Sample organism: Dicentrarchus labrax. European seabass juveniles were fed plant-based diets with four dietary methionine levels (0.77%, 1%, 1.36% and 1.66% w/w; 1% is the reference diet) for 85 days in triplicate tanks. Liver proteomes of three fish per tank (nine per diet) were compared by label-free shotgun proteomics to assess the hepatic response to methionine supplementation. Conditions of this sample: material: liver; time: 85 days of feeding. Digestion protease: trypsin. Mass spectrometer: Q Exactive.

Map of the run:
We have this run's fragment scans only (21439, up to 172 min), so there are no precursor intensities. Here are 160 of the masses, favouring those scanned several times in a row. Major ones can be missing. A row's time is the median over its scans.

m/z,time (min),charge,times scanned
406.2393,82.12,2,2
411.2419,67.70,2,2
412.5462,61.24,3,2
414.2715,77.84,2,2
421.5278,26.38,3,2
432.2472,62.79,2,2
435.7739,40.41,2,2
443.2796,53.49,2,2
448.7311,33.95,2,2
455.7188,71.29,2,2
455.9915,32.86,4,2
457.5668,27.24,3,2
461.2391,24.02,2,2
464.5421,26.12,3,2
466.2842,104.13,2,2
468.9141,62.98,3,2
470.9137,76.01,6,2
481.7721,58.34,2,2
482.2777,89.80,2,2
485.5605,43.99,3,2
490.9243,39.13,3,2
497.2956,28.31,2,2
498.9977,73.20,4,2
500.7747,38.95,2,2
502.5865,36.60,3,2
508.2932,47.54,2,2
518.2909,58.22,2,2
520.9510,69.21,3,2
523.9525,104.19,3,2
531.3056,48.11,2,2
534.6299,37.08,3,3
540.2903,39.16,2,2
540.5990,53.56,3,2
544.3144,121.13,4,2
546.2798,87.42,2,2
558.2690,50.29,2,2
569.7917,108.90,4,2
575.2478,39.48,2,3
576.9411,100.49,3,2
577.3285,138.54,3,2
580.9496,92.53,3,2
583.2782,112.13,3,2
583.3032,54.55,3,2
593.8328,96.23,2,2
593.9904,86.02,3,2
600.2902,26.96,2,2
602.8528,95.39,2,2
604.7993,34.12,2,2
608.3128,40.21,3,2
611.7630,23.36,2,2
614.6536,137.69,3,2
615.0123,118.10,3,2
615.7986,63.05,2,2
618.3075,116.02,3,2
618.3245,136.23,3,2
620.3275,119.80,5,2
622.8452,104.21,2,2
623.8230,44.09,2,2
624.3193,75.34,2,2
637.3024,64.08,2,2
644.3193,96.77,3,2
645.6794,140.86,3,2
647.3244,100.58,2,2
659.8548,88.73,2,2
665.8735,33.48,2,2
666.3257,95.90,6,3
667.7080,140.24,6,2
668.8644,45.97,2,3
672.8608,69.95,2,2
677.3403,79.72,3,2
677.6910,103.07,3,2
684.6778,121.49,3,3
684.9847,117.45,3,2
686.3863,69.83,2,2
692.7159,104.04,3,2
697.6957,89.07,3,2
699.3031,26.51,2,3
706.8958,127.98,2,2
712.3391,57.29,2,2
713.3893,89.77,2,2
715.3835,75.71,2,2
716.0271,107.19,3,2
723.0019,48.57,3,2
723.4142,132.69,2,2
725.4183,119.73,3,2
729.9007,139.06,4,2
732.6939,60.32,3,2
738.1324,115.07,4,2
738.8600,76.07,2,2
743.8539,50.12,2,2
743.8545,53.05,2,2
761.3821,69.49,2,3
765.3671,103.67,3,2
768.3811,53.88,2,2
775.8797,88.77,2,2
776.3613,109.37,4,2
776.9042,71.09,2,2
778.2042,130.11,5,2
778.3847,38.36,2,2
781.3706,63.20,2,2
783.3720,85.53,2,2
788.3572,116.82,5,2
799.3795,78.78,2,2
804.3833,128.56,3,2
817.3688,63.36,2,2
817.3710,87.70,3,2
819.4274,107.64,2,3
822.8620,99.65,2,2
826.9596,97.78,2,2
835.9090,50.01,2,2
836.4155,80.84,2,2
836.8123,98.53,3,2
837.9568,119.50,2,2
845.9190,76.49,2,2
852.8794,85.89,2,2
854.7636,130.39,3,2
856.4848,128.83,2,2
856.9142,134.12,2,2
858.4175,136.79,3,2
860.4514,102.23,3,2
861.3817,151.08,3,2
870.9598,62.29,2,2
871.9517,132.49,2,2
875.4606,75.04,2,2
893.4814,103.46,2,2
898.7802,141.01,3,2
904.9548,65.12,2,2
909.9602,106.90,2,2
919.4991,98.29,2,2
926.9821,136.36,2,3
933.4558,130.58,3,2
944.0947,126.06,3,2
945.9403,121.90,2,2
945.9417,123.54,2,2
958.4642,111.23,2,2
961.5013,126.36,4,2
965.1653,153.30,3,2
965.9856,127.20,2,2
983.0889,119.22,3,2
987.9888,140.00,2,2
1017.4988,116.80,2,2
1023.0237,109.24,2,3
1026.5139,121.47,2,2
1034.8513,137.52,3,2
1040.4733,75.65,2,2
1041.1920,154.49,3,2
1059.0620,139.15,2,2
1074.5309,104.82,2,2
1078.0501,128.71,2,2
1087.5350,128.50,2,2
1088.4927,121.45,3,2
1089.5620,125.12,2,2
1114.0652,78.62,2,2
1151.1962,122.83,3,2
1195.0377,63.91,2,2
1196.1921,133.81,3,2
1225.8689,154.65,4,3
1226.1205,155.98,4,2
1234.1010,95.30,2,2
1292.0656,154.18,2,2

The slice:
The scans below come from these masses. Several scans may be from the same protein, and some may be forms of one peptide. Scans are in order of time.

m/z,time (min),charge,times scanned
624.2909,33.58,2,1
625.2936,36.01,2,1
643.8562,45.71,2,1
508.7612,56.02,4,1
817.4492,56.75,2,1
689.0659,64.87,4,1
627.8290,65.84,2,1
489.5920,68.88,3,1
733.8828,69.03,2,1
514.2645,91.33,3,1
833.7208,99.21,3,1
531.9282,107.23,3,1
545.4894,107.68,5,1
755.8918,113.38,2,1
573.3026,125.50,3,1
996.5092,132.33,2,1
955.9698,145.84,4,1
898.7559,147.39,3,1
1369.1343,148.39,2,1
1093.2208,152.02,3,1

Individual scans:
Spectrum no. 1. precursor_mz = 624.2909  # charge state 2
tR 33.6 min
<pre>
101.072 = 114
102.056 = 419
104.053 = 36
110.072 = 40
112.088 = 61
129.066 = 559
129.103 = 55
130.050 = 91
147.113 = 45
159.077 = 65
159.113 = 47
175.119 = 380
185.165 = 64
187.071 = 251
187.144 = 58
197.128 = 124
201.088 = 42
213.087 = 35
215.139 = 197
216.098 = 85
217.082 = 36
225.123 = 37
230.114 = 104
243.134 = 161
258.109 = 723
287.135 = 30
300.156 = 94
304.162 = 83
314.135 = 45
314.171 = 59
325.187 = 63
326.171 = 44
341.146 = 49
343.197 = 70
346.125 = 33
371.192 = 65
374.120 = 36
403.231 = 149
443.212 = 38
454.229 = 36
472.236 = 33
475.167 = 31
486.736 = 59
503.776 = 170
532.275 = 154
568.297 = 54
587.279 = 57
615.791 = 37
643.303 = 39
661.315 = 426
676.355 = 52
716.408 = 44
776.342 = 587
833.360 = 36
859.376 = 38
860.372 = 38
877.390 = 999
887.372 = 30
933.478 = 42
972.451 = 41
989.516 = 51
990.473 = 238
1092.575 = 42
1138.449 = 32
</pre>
Peak labels:
y1: 175.119
y2: 304.162
y3: 403.231
y4: 532.275
y5: 661.315
y6: 776.342
y7: 877.390
y8: 990.473
b2: 129.066
b3: 258.109
b4: 371.192
b5: 472.236
y2-NH3: 287.135
y5-H2O: 643.303
y7-H2O: 859.376
y7-NH3: 860.372
y8-H2O^2: 486.736
b5-H2O: 454.229
a2: 101.072
a3: 230.114
a4: 343.197
int GE-CO: 159.077
int GE: 187.071
int LT-CO: 187.144
int LT-H2O: 197.128
int LT: 215.139
int TD: 217.082
int EL-H2O: 225.123
int EL: 243.134
int GEL: 300.156
int TDE: 346.125
int DEE: 374.120
int TDEE: 475.167
imm. E: 102.056
imm. R-NH3: 112.088
Sequence: AGELTDEEVER
Probability: 0.99
From: Small ribosomal subunit protein uS13 (rps18, A0A8P4GEZ0)

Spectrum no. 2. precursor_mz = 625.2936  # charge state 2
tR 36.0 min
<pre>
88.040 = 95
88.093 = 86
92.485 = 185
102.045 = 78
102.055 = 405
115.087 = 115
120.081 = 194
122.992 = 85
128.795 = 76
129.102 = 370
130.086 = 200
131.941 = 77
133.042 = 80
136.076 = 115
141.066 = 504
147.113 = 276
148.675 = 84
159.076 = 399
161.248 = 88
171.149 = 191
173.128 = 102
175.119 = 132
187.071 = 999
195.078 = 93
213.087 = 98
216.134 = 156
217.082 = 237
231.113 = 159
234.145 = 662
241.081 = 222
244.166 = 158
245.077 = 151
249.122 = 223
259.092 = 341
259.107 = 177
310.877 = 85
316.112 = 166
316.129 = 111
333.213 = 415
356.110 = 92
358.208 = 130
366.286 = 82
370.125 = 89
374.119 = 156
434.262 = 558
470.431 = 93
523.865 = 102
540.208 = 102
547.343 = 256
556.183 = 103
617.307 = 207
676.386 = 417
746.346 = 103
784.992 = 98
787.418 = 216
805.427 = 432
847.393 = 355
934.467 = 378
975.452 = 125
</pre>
Peak labels:
y1: 147.113
y2: 234.145
y3: 333.213
y4: 434.262
y5: 547.343
y6: 676.386
y7: 805.427
y8: 934.467
b2: 187.071
b3: 316.112
y1-H2O: 129.102
y1-NH3: 130.086
y2-H2O: 216.134
y7-H2O: 787.418
b5-H2O: 556.183
a2: 159.076
int DE-CO: 217.082
int EE-H2O: 241.081
int DE: 245.077
int EE: 259.092
int DEE-H2O: 356.110
int DEE: 374.119
imm. D: 88.040
imm. E: 102.055
Sequence: ADEEEELTVSK
Probability: 0.99
From: Nucleosome assembly protein 1-like 1 (nap1l1, A0A8C4DS60)

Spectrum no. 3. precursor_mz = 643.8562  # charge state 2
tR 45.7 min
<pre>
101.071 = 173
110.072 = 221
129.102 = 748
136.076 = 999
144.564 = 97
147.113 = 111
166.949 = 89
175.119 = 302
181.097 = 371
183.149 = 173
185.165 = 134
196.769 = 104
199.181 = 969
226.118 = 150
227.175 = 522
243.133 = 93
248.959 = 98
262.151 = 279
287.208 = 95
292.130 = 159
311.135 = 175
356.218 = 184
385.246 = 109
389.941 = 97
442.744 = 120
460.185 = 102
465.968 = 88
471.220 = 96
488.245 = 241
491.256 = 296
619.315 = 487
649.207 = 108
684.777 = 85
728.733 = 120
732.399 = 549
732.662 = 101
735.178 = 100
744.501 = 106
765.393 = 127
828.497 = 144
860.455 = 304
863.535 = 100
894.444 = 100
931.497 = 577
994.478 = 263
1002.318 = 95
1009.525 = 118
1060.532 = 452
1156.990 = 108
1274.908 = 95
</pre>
Peak labels:
y1: 175.119
y2: 262.151
y4: 491.256
y5: 619.315
y6: 732.399
y7: 860.455
y8: 931.497
y9: 1060.532
b2: 227.175
b3: 356.218
a2: 199.181
int LE: 243.133
imm. Q: 101.071
Sequence: LLEAQLQTQSR
Probability: 0.99
From: Unconventional myosin-Vb (myo5b, A0A8P4GD79)

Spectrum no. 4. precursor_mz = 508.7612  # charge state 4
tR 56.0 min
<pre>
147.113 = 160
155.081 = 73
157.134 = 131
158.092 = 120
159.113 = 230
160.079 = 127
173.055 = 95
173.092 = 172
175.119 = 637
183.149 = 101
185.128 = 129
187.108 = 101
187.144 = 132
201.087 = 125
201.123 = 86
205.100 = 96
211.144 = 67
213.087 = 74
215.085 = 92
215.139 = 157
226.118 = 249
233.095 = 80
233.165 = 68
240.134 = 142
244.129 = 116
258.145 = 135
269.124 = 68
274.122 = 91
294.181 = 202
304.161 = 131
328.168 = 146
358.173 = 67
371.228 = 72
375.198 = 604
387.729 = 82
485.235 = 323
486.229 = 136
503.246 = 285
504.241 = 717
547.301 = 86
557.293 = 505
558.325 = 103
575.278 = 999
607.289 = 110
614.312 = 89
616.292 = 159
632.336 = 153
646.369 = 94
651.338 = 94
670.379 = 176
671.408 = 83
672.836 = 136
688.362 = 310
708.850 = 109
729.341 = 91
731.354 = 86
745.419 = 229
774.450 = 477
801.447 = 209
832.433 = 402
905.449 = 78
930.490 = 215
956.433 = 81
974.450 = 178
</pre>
Peak labels:
y1: 175.119
y2: 304.161
y3: 375.198
y4: 504.241
y5: 575.278
y6: 688.362
y7: 801.447
y8: 930.490
y12^2: 651.338
y13^2: 708.850
b2: 258.145
b3^2: 173.092
b5: 503.246
b7: 731.354
b10: 974.450
b12^2: 616.292
b13^2: 672.836
y1-NH3: 158.092
y3-NH3: 358.173
y4-H2O: 486.229
y11-NH3^2: 614.312
b2-H2O: 240.134
b5-H2O: 485.235
b10-H2O: 956.433
b12-H2O^2: 607.289
int LA-CO: 157.134
int DG: 173.055
int LA: 185.128
int TI-CO: 187.144
int AE: 201.087
int TI: 215.139
int DK: 244.129
int KEI: 371.228
Sequence: KESGTIDGADKEILAEAER
Probability: 0.99
From: Eukaryotic translation initiation factor 5 (eif5, A0A8C4DTQ0)

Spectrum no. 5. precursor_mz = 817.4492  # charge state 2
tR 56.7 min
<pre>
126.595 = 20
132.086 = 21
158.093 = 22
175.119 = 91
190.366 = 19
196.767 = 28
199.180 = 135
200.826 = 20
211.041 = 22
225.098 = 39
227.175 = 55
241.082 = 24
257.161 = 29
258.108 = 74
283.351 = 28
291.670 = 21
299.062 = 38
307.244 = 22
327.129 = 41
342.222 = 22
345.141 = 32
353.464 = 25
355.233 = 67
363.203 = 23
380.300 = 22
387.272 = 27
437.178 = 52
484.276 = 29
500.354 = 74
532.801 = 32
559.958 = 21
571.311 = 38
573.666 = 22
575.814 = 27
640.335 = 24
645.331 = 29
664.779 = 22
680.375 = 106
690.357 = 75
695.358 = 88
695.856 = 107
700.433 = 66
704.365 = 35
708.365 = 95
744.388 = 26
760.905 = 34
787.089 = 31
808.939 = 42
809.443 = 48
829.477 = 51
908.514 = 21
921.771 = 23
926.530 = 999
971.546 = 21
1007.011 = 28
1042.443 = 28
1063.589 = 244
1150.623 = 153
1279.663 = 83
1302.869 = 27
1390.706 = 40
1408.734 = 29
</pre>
Peak labels:
y1: 175.119
y3: 387.272
y4: 500.354
y6: 700.433
y7: 829.477
y8: 926.530
y9: 1063.589
y10: 1150.623
y10^2: 575.814
y11: 1279.663
y11^2: 640.335
y12^2: 704.365
y13^2: 760.905
b2: 227.175
b3: 355.233
b4: 484.276
b5: 571.311
b6: 708.365
y1-NH3: 158.093
y2-NH3: 257.161
y8-H2O: 908.514
y12-NH3: 1390.706
y12-H2O^2: 695.358
y12-NH3^2: 695.856
b6-H2O: 690.357
a2: 199.180
a6: 680.375
precursor-NH3^2: 808.939
int SH: 225.098
int QE: 258.108
int QES-H2O: 327.129
int QES: 345.141
precursor-NH3^2 M+1: 809.443
Sequence: LIQESHPEAELIVR
Probability: 0.99
From: Spectrin alpha chain, non-erythrocytic 1 (sptan1, A0A8C4ER16)

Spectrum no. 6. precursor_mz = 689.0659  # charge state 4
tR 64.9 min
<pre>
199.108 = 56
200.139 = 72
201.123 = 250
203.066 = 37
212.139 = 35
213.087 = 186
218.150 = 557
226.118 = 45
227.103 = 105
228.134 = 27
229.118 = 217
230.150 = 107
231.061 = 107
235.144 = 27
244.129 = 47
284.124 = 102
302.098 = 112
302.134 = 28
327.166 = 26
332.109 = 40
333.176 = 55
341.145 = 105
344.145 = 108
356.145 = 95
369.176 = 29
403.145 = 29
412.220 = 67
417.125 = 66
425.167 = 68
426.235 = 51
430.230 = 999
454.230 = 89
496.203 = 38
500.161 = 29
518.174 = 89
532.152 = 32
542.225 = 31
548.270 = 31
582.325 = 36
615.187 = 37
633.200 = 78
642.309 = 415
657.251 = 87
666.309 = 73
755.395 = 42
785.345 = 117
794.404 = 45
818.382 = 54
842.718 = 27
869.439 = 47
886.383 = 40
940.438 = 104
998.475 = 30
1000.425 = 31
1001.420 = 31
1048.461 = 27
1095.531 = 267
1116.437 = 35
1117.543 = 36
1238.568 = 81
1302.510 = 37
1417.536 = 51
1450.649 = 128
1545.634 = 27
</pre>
Peak labels: -
Sequence: no confident match

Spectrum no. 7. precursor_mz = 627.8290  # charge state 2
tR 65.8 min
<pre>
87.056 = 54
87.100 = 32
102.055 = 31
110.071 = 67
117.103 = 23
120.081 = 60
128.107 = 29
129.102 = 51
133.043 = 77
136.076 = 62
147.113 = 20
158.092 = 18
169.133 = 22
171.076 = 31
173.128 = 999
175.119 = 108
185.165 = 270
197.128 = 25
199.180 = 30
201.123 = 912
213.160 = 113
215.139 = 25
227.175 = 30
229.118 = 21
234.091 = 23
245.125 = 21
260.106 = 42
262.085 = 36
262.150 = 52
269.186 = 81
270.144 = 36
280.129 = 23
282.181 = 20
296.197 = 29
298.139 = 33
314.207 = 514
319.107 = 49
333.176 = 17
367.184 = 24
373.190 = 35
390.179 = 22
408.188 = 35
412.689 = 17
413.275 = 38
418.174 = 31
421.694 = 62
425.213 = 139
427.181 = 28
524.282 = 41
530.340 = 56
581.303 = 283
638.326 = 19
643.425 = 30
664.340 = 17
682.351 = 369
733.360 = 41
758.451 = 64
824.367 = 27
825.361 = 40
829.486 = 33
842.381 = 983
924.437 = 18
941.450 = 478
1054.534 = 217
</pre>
Peak labels:
y1: 175.119
y2: 262.150
y3: 425.213
y4: 524.282
y5: 581.303
y6: 682.351
y7: 842.381
y7^2: 421.694
y8: 941.450
y9: 1054.534
b2: 201.123
b3: 314.207
b4: 413.275
y1-NH3: 158.092
y2-NH3: 245.125
y3-NH3: 408.188
y6-H2O: 664.340
y7-H2O: 824.367
y7-NH3: 825.361
y7-H2O^2: 412.689
b3-H2O: 296.197
a2: 173.128
int LV-CO: 185.165
int IL-CO: 199.180
int LV: 213.160
int IL: 227.175
int C[+57.0215]T-CO: 234.091
int VC[+57.0215]: 260.106
int C[+57.0215]T: 262.085
int C[+57.0215]TG: 319.107
int LVC[+57.0215]: 373.190
int VC[+57.0215]TG: 418.174
imm. C(cam): 133.043
imm. Y: 136.076
Sequence: SILVC[+57.0215]TGVYSR
Probability: 0.99
From: Haloacid dehalogenase-like hydrolase domain-containing 5 (hdhd5, A0A8C4DLK7)

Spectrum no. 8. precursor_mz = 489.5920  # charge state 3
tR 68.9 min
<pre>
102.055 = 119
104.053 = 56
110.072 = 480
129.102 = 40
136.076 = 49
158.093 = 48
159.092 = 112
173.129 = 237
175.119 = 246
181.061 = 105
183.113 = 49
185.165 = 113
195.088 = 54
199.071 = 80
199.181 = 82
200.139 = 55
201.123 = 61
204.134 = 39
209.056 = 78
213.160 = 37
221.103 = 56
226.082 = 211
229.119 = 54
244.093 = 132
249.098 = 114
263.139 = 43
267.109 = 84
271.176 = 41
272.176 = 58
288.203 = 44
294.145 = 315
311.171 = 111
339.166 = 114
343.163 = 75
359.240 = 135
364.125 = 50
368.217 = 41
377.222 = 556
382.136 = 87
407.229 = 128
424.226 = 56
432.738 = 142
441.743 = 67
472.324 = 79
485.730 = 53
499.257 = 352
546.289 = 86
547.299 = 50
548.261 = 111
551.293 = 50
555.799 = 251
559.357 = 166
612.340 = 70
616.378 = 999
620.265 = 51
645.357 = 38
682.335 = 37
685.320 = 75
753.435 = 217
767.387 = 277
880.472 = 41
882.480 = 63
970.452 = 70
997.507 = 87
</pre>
Peak labels:
y1: 175.119
y2: 288.203
y3: 359.240
y4: 472.324
y5: 559.357
y6: 616.378
y7: 753.435
y7^2: 377.222
y8: 882.480
y8^2: 441.743
y9: 997.507
y9^2: 499.257
y10^2: 555.799
y11^2: 612.340
b2: 244.093
y1-NH3: 158.093
y2-NH3: 271.176
y7-H2O^2: 368.217
y8-H2O^2: 432.738
b2-H2O: 226.082
b3-H2O: 339.166
a1: 102.055
int SI-CO: 173.129
int SI-H2O: 183.113
int HG: 195.088
int SI: 201.123
int LD: 229.119
int EH-H2O: 249.098
int EH: 267.109
int DEH-H2O: 364.125
int DEH: 382.136
imm. H: 110.072
Sequence: ENLLDEHGSIALR
Probability: 0.99
From: Spectrin alpha chain, non-erythrocytic 1 (sptan1, A0A8C4ER16)

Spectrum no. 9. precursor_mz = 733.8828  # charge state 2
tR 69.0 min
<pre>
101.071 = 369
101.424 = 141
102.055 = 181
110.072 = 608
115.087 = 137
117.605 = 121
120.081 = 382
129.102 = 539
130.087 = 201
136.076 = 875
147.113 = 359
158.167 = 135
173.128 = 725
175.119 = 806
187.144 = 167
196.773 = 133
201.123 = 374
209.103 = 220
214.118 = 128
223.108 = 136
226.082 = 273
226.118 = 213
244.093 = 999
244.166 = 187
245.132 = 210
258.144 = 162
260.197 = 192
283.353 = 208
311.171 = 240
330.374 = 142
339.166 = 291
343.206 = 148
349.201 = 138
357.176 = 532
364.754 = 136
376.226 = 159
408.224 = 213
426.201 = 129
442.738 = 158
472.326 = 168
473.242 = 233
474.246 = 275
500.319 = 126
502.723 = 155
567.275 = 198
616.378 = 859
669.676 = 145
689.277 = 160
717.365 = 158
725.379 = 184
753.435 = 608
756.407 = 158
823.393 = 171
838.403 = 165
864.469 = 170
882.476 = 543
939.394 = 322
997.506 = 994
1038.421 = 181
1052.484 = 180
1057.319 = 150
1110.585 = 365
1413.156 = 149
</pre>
The same neutral mass as scan 8, at another charge and at about the same time. Shared peaks include scan 8's b2, y1, y4, y6, y7, y8 and y9.
Peak labels:
y1: 175.119
y4: 472.326
y6: 616.378
y7: 753.435
y8: 882.476
y9: 997.506
y10: 1110.585
b2: 244.093
b3: 357.176
b7^2: 426.201
y8-H2O: 864.469
b2-H2O: 226.082
b3-H2O: 339.166
b5-H2O: 567.275
a1: 102.055
precursor-NH3^2: 725.379
int SI-CO: 173.128
int SI: 201.123
int GSI: 258.144
imm. H: 110.072
Sequence: ENLLDEHGSIALR
Probability: 0.99
From: Spectrin alpha chain, non-erythrocytic 1 (sptan1, A0A8C4ER16)

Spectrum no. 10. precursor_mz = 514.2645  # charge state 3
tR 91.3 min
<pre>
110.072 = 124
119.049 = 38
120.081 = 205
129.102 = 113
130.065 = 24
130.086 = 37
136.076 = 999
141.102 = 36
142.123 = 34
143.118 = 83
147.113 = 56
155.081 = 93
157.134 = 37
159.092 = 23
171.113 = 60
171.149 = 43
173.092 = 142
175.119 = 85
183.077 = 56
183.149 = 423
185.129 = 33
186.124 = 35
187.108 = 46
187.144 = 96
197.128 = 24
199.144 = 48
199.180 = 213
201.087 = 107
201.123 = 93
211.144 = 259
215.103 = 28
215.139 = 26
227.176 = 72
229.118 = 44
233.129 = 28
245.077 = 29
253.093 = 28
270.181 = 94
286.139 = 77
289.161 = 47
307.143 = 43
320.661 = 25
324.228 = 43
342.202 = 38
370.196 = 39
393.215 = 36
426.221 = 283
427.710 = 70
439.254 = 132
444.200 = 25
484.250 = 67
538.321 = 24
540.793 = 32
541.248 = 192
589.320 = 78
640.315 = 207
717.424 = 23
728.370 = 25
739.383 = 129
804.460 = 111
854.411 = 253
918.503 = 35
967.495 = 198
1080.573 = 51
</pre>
Peak labels:
y1: 175.119
y2: 289.161
y3: 426.221
y4: 541.248
y5: 640.315
y5^2: 320.661
y6: 739.383
y6^2: 370.196
y7: 854.411
y7^2: 427.710
y8: 967.495
y8^2: 484.250
y9: 1080.573
y9^2: 540.793
y10^2: 589.320
y10^3: 393.215
b2: 201.087
b2-H2O: 183.077
a2: 173.092
int VV-CO: 171.149
int PL-CO: 183.149
int DV-CO: 187.108
int VV: 199.144
int LL-CO: 199.180
int LD-CO: 201.123
int PL: 211.144
int DV: 215.103
int LL: 227.176
int LD: 229.118
int DH: 253.093
int PLL: 324.228
int LLD: 342.202
int PLLD: 439.254
int PLLDV: 538.321
imm. H: 110.072
imm. Y: 136.076
Sequence: EAYPLLDVVDHNR
Probability: 0.99
From: Haloacid dehalogenase-like hydrolase domain-containing 5 (hdhd5, A0A8C4DLK7)

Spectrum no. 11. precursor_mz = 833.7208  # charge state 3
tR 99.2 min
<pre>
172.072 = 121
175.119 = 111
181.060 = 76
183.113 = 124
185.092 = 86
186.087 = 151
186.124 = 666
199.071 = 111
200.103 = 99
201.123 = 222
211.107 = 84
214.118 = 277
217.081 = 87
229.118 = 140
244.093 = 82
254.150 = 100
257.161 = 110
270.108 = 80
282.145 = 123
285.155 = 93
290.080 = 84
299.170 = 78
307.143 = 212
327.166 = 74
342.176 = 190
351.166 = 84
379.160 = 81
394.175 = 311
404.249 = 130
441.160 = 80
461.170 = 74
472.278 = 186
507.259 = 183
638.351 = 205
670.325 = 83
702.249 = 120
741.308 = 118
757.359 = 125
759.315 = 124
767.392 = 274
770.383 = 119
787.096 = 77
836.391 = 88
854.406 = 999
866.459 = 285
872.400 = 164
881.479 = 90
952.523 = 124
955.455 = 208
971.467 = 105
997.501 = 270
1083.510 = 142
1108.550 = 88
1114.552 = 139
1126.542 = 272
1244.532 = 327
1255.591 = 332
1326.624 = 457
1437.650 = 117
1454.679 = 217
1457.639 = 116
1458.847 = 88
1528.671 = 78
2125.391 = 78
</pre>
Peak labels: -
Sequence: unidentified

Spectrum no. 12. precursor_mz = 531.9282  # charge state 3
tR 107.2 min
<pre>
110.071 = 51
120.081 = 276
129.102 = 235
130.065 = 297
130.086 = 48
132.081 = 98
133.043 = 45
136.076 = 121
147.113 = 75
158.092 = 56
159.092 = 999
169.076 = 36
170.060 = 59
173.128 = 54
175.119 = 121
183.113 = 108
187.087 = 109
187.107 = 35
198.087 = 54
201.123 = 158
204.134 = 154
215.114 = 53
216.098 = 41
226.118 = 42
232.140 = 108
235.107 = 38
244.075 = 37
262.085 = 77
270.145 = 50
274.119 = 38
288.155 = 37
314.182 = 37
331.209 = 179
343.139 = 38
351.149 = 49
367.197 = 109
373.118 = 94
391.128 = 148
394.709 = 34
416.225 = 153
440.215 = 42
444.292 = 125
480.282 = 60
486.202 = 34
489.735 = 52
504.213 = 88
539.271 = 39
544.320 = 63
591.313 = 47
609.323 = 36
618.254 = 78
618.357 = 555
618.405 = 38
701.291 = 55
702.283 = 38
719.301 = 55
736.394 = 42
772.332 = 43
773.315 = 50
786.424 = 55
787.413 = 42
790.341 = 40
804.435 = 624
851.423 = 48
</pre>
Peak labels:
y1: 175.119
y2: 232.140
y3: 331.209
y4: 444.292
y6: 618.357
y7: 804.435
b2: 262.085
b3: 391.128
b4: 504.213
b5: 618.254
b6: 719.301
b7: 790.341
y1-NH3: 158.092
y2-NH3: 215.114
y3-NH3: 314.182
y7-H2O: 786.424
y7-NH3: 787.413
b2-H2O: 244.075
b3-H2O: 373.118
b4-H2O: 486.202
b6-H2O: 701.291
b7-H2O: 772.332
b7-NH3: 773.315
a1: 133.043
int SL-CO: 173.128
int SL-H2O: 183.113
int NT-H2O: 198.087
int SL: 201.123
int NT: 216.098
int SSL-H2O: 270.145
int WS: 274.119
int SSL: 288.155
imm. W: 159.092
Sequence: C[+57.0215]TELNTAWSSLVGR
Probability: 0.99
From: Spectrin alpha chain, non-erythrocytic 1 (sptan1, A0A8C4ER16)

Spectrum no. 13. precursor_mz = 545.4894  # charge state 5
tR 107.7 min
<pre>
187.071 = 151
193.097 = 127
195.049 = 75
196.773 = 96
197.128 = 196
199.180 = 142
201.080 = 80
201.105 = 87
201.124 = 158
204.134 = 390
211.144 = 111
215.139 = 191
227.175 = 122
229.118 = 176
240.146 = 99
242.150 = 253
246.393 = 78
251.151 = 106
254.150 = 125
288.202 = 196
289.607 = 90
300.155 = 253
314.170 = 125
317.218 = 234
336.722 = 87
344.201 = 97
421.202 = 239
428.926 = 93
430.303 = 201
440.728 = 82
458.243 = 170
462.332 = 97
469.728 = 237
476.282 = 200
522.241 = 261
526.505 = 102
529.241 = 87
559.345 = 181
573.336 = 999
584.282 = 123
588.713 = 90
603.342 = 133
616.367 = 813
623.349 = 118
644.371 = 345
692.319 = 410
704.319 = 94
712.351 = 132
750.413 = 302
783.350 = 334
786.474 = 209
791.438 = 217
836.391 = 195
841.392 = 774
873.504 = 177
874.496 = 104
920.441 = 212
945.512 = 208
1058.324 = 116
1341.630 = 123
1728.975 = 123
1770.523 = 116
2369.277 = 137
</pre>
Peak labels:
y2: 204.134
y3: 317.218
y4: 430.303
y5: 559.345
y6: 616.367
y8: 786.474
y9: 873.504
b6: 712.351
b7: 841.392
b7^2: 421.202
b8^2: 469.728
b8-H2O: 920.441
int IGE: 300.155
int PMGDK: 529.241
Sequence: HRDFVGEPMGDKPVTALSGIGEILGK
Probability: 0.90
From: Barrier-to-autointegration factor-like protein (LOC127361246, A0A8P4GFV2)

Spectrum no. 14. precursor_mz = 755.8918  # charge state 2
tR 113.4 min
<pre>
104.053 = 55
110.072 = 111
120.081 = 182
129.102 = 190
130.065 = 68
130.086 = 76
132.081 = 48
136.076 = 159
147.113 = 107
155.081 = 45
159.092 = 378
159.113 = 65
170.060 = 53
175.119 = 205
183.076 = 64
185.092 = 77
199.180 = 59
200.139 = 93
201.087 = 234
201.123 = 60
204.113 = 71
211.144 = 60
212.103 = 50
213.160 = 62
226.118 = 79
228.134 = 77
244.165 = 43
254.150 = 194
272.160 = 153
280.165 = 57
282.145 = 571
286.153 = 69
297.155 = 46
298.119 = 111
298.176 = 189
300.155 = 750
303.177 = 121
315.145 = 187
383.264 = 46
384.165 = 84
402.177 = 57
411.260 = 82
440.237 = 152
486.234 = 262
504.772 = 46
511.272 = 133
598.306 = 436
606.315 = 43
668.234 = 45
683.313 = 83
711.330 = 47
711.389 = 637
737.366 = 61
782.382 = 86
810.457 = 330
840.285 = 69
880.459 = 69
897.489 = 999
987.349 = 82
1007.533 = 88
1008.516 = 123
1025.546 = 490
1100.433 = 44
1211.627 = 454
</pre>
Peak labels:
y1: 175.119
y2: 303.177
y3: 440.237
y4: 511.272
y5: 598.306
y6: 711.389
y7: 810.457
y8: 897.489
y9: 1025.546
y10: 1211.627
y10^2: 606.315
b2: 201.087
b3: 300.155
b4: 486.234
y2-NH3: 286.153
y8-NH3: 880.459
y9-H2O: 1007.533
y9-NH3: 1008.516
b2-H2O: 183.076
b3-H2O: 282.145
b6-H2O: 683.313
b7-H2O: 782.382
a3: 272.160
int LS: 201.123
int VL: 213.160
int WQ: 315.145
int WQS-H2O: 384.165
int WQS: 402.177
imm. H: 110.072
imm. W: 159.092
Sequence: [+42.0106]-ASVWQSVLSAHQR
Probability: 0.99
From: Elongation of very long chain fatty acids protein (A0A8C4EJF8)

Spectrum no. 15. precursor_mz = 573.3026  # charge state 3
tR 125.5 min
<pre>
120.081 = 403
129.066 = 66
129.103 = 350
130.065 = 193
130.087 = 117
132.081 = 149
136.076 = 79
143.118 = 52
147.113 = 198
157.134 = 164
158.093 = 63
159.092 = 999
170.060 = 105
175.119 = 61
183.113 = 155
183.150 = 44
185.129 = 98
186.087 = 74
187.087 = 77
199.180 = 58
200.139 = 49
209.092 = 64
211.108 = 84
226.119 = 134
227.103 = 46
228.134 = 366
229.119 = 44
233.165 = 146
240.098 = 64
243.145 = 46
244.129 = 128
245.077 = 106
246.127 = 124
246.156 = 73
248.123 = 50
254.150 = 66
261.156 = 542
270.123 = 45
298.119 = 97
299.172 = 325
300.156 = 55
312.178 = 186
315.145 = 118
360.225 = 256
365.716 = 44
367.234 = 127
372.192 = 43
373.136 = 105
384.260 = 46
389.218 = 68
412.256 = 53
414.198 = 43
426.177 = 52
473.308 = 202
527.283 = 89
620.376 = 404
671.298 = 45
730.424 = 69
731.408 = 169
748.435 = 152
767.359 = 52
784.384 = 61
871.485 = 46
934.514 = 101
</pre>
Peak labels:
y1: 147.113
y2: 261.156
y3: 360.225
y4: 473.308
y5: 620.376
y6: 748.435
y7: 934.514
b2: 228.134
b3: 299.172
b4: 412.256
b5: 527.283
b7: 784.384
y1-H2O: 129.103
y1-NH3: 130.087
y2-H2O: 243.145
y2-NH3: 244.129
y6-NH3: 731.408
b2-NH3: 211.108
b7-NH3: 767.359
a2: 200.139
a4: 384.260
int AL-CO: 157.134
int NA-CO: 158.093
int AL: 185.129
int NA: 186.087
int LD: 229.119
int DE: 245.077
int ALD: 300.156
int QW: 315.145
int DEQ: 373.136
int QFL: 389.218
int NALD: 414.198
imm. F: 120.081
imm. W: 159.092
Sequence: LNALDEQWQFLVNK
Probability: 0.99
From: Spectrin alpha chain, non-erythrocytic 1 (sptan1, A0A8C4ER16)

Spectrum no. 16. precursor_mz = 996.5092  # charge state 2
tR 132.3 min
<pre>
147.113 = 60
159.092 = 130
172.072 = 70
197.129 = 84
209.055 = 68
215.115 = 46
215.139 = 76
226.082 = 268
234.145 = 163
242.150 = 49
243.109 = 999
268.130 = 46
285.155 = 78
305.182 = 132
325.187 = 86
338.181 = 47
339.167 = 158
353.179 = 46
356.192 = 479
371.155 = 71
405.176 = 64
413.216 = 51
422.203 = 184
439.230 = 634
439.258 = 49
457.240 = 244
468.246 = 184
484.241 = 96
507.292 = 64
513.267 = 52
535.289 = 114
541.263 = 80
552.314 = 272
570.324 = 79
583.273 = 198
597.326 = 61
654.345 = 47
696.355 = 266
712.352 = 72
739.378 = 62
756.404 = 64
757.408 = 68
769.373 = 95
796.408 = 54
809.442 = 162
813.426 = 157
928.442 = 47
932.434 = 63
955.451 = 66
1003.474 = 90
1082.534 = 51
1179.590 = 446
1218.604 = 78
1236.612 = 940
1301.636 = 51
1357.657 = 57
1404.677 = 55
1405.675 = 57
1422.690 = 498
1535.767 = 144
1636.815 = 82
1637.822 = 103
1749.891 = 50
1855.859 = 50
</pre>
Peak labels:
y1: 147.113
y2: 234.145
y3: 305.182
y4: 468.246
y5: 583.273
y6: 696.355
y7: 809.442
y10: 1082.534
y11: 1179.590
y12: 1236.612
y13: 1422.690
y14: 1535.767
y15: 1636.815
y16: 1749.891
b2: 243.109
b3: 356.192
b4: 457.240
b5: 570.324
b6: 756.404
b7: 813.426
y12-H2O: 1218.604
y13-H2O: 1404.677
y13-NH3: 1405.675
b2-NH3: 226.082
b3-H2O: 338.181
b3-NH3: 339.167
b4-H2O: 439.230
b5-H2O: 552.314
b6-NH3: 739.378
a2: 215.115
int LT-H2O: 197.129
int LT: 215.139
int QL: 242.150
int PSGE: 371.155
int PSGEI: 484.241
int PSGEIL: 597.326
imm. W: 159.092
y15 M+1: 1637.822
Sequence: NQLTLWGPSGEILDYASK
Probability: 0.99
From: Alpha-N-acetylglucosaminidase (naglu, A0A8C4HXA3)

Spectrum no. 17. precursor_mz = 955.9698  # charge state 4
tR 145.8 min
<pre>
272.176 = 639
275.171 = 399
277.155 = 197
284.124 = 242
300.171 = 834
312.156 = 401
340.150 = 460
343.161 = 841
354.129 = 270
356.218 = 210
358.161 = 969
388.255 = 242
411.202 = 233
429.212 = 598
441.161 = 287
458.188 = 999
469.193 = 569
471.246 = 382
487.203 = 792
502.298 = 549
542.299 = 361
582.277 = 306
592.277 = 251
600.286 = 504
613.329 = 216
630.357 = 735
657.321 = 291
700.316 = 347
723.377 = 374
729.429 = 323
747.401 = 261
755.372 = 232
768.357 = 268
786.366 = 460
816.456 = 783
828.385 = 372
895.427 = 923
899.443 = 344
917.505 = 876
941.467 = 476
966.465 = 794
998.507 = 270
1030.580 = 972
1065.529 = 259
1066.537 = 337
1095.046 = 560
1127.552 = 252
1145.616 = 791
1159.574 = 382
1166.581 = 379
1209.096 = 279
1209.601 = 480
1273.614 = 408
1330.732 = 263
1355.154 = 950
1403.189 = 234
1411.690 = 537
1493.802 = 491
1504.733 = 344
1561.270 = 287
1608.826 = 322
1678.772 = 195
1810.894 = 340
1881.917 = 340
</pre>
Peak labels:
y2: 275.171
y3: 388.255
y4: 502.298
y5: 630.357
y6: 729.429
y7: 816.456
y8: 917.505
y9: 1030.580
y10: 1145.616
y12: 1330.732
y13: 1493.802
y13^2: 747.401
y14: 1608.826
y16: 1810.894
y17: 1881.917
y17^2: 941.467
y19^2: 1066.537
y20^2: 1095.046
y21^2: 1159.574
y22^2: 1209.096
y23^2: 1273.614
y24^2: 1355.154
y25^2: 1411.690
y26^2: 1504.733
y27^2: 1561.270
b3: 343.161
b4: 458.188
b6: 700.316
y5-NH3: 613.329
y25-NH3^2: 1403.189
b4-NH3: 441.161
int LW-CO: 272.176
int LY: 277.155
int LW: 300.171
int EDI-H2O: 340.150
int IEL: 356.218
int EDI: 358.161
int ELW-H2O: 411.202
int ELW: 429.212
int DIEL: 471.246
int EDIE: 487.203
int IELW: 542.299
int WLYE: 592.277
y22^2 M+1: 1209.601
Sequence: NVEDIELWLYEVEGHLASDDYGKDLTSVQNLQK
Probability: 0.99
From: Spectrin alpha chain, non-erythrocytic 1 (sptan1, A0A8C4ER16)

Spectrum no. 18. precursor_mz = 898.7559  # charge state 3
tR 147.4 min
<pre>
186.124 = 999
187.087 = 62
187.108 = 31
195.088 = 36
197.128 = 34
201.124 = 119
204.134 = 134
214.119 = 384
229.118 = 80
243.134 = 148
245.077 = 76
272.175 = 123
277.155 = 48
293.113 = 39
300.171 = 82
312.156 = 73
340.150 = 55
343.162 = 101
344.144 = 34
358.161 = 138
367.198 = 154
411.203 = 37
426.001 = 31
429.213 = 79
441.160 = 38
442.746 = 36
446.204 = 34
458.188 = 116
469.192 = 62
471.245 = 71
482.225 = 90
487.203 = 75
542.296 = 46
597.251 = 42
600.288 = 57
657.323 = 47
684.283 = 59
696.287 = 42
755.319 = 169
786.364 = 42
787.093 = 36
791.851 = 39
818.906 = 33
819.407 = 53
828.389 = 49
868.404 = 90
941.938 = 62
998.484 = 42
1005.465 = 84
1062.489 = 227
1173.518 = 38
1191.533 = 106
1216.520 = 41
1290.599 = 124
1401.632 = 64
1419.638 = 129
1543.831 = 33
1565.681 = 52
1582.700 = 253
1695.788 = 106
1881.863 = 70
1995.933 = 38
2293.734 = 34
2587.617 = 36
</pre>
Relative to scan 17, the neutral mass is about 1126.60 Da lighter. Recurring here: scan 17's b3 and b4. Moved by the same mass: that scan's y12 to 204.134 (y2 here), y13 to 367.198 (y3 here), y14 to 482.225 (y4 here), y16 to 684.283 (y6 here), y17 to 755.319 (y7 here).
Peak labels:
y2: 204.134
y3: 367.198
y4: 482.225
y5: 597.251
y6: 684.283
y7: 755.319
y8: 868.404
y9: 1005.465
y10: 1062.489
y11: 1191.533
y12: 1290.599
y13: 1419.638
y14: 1582.700
y14^2: 791.851
y15: 1695.788
y16: 1881.863
b2: 214.119
b3: 343.162
b4: 458.188
y2-NH3: 187.108
y11-H2O: 1173.518
y13-H2O: 1401.632
y14-NH3: 1565.681
b4-NH3: 441.160
a2: 186.124
int GH: 195.088
int VE-CO: 201.124
int VE: 229.118
int IE: 243.134
int ED: 245.077
int LW-CO: 272.175
int LY: 277.155
int YE: 293.113
int LW: 300.171
int EDI-H2O: 340.150
int VED: 344.144
int EDI: 358.161
int ELW-H2O: 411.203
int ELW: 429.213
int DIEL: 471.245
int EDIE: 487.203
int IELW: 542.296
Sequence: NVEDIELWLYEVEGHLASDDYGK
Probability: 0.99
From: Spectrin alpha chain, non-erythrocytic 1 (sptan1, A0A8C4ER16)

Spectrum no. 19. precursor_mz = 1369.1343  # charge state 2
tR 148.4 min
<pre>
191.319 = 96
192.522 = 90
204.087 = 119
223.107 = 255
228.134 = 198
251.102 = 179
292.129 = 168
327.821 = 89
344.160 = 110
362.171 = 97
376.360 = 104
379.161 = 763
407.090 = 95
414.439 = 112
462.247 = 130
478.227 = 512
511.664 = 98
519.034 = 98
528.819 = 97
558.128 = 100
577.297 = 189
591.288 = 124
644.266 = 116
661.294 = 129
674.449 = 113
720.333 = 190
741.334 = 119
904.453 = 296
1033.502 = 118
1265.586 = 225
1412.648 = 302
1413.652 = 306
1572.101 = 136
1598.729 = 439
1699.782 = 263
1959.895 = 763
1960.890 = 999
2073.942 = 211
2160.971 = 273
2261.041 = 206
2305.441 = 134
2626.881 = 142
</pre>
Peak labels:
y3: 462.247
y4: 591.288
y5: 720.333
y7: 904.453
y8: 1033.502
y10: 1265.586
y11: 1412.648
y12: 1598.729
y13: 1699.782
y15: 1959.895
y16: 2073.942
y17: 2160.971
b2: 251.102
b3: 379.161
b4: 478.227
b5: 577.297
a2: 223.107
int QV: 228.134
int YQ: 292.129
int PYT-H2O: 344.160
int PYT: 362.171
y11 M+1: 1413.652
y15 M+1: 1960.890
Sequence: SYQVVSNPYTWFTMEALEETWR
Probability: 0.99
From: Spectrin alpha chain, non-erythrocytic 1 (sptan1, A0A8C4ER16)

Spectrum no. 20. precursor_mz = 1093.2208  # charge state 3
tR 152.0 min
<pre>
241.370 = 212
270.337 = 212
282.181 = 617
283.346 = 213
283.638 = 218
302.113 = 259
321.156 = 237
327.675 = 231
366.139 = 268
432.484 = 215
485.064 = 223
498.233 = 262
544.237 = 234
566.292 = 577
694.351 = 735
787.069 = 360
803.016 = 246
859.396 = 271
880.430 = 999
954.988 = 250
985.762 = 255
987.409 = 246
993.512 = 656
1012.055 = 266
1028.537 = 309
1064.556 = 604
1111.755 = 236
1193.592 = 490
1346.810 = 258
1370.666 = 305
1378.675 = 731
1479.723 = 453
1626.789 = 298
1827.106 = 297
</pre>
Peak labels:
y4: 566.292
y5: 694.351
y6: 880.430
y7: 993.512
y8: 1064.556
y9: 1193.592
y11: 1378.675
y12: 1479.723
y13: 1626.789
b4: 544.237
b7: 859.396
b12: 1370.666
y2-NH3: 321.156
int PLA: 282.181
int DW: 302.113
Sequence: EIDWMALNGINLPLAFTGQEALWQEVYR
Probability: 0.90
From: Alpha-N-acetylglucosaminidase (naglu, A0A8C4HXA3)

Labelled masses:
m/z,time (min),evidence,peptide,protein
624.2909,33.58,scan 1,AGELTDEEVER,rps18
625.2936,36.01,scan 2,ADEEEELTVSK,nap1l1
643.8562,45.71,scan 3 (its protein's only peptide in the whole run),LLEAQLQTQSR,myo5b (rests on one peptide)
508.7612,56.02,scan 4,KESGTIDGADKEILAEAER,eif5
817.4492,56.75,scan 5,LIQESHPEAELIVR,sptan1
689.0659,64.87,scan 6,unknown,-
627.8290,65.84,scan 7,SILVC[+57.0215]TGVYSR,hdhd5
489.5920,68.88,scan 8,ENLLDEHGSIALR,sptan1
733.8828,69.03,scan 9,ENLLDEHGSIALR,sptan1
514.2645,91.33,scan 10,EAYPLLDVVDHNR,hdhd5
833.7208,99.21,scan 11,unknown,-
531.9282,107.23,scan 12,C[+57.0215]TELNTAWSSLVGR,sptan1
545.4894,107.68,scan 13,HRDFVGEPMGDKPVTALSGIGEILGK,Barrier-to-autointegration factor-like protein (A0A8P4GFV2)
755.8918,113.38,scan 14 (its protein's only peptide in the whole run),[+42.0106]-ASVWQSVLSAHQR,Elongation of very long chain fatty acids protein (A0A8C4EJF8) (rests on one peptide)
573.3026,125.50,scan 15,LNALDEQWQFLVNK,sptan1
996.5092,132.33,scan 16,NQLTLWGPSGEILDYASK,naglu
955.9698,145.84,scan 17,NVEDIELWLYEVEGHLASDDYGKDLTSVQNLQK,sptan1
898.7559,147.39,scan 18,NVEDIELWLYEVEGHLASDDYGK,sptan1
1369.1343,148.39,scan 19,SYQVVSNPYTWFTMEALEETWR,sptan1
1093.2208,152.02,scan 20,EIDWMALNGINLPLAFTGQEALWQEVYR,naglu

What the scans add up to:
- Scans 5, 8, 9, 12, 15, 17, 18 and 19: 7 peptides of Spectrin alpha chain, non-erythrocytic 1 (sptan1, A0A8C4ER16). These scans cover residues 215-228, 686-718, 1033-1045, 1316-1329, 1640-1653 and 2166-2187 of its 2479 residues.
- Scans 7 and 10: 2 peptides of Haloacid dehalogenase-like hydrolase domain-containing 5 (hdhd5, A0A8C4DLK7). These scans cover residues 161-173 and 384-394 of its 451 residues.
- Scans 16 and 20: 2 peptides of Alpha-N-acetylglucosaminidase (naglu, A0A8C4HXA3). These scans cover residues 163-190 and 653-670 of its 751 residues.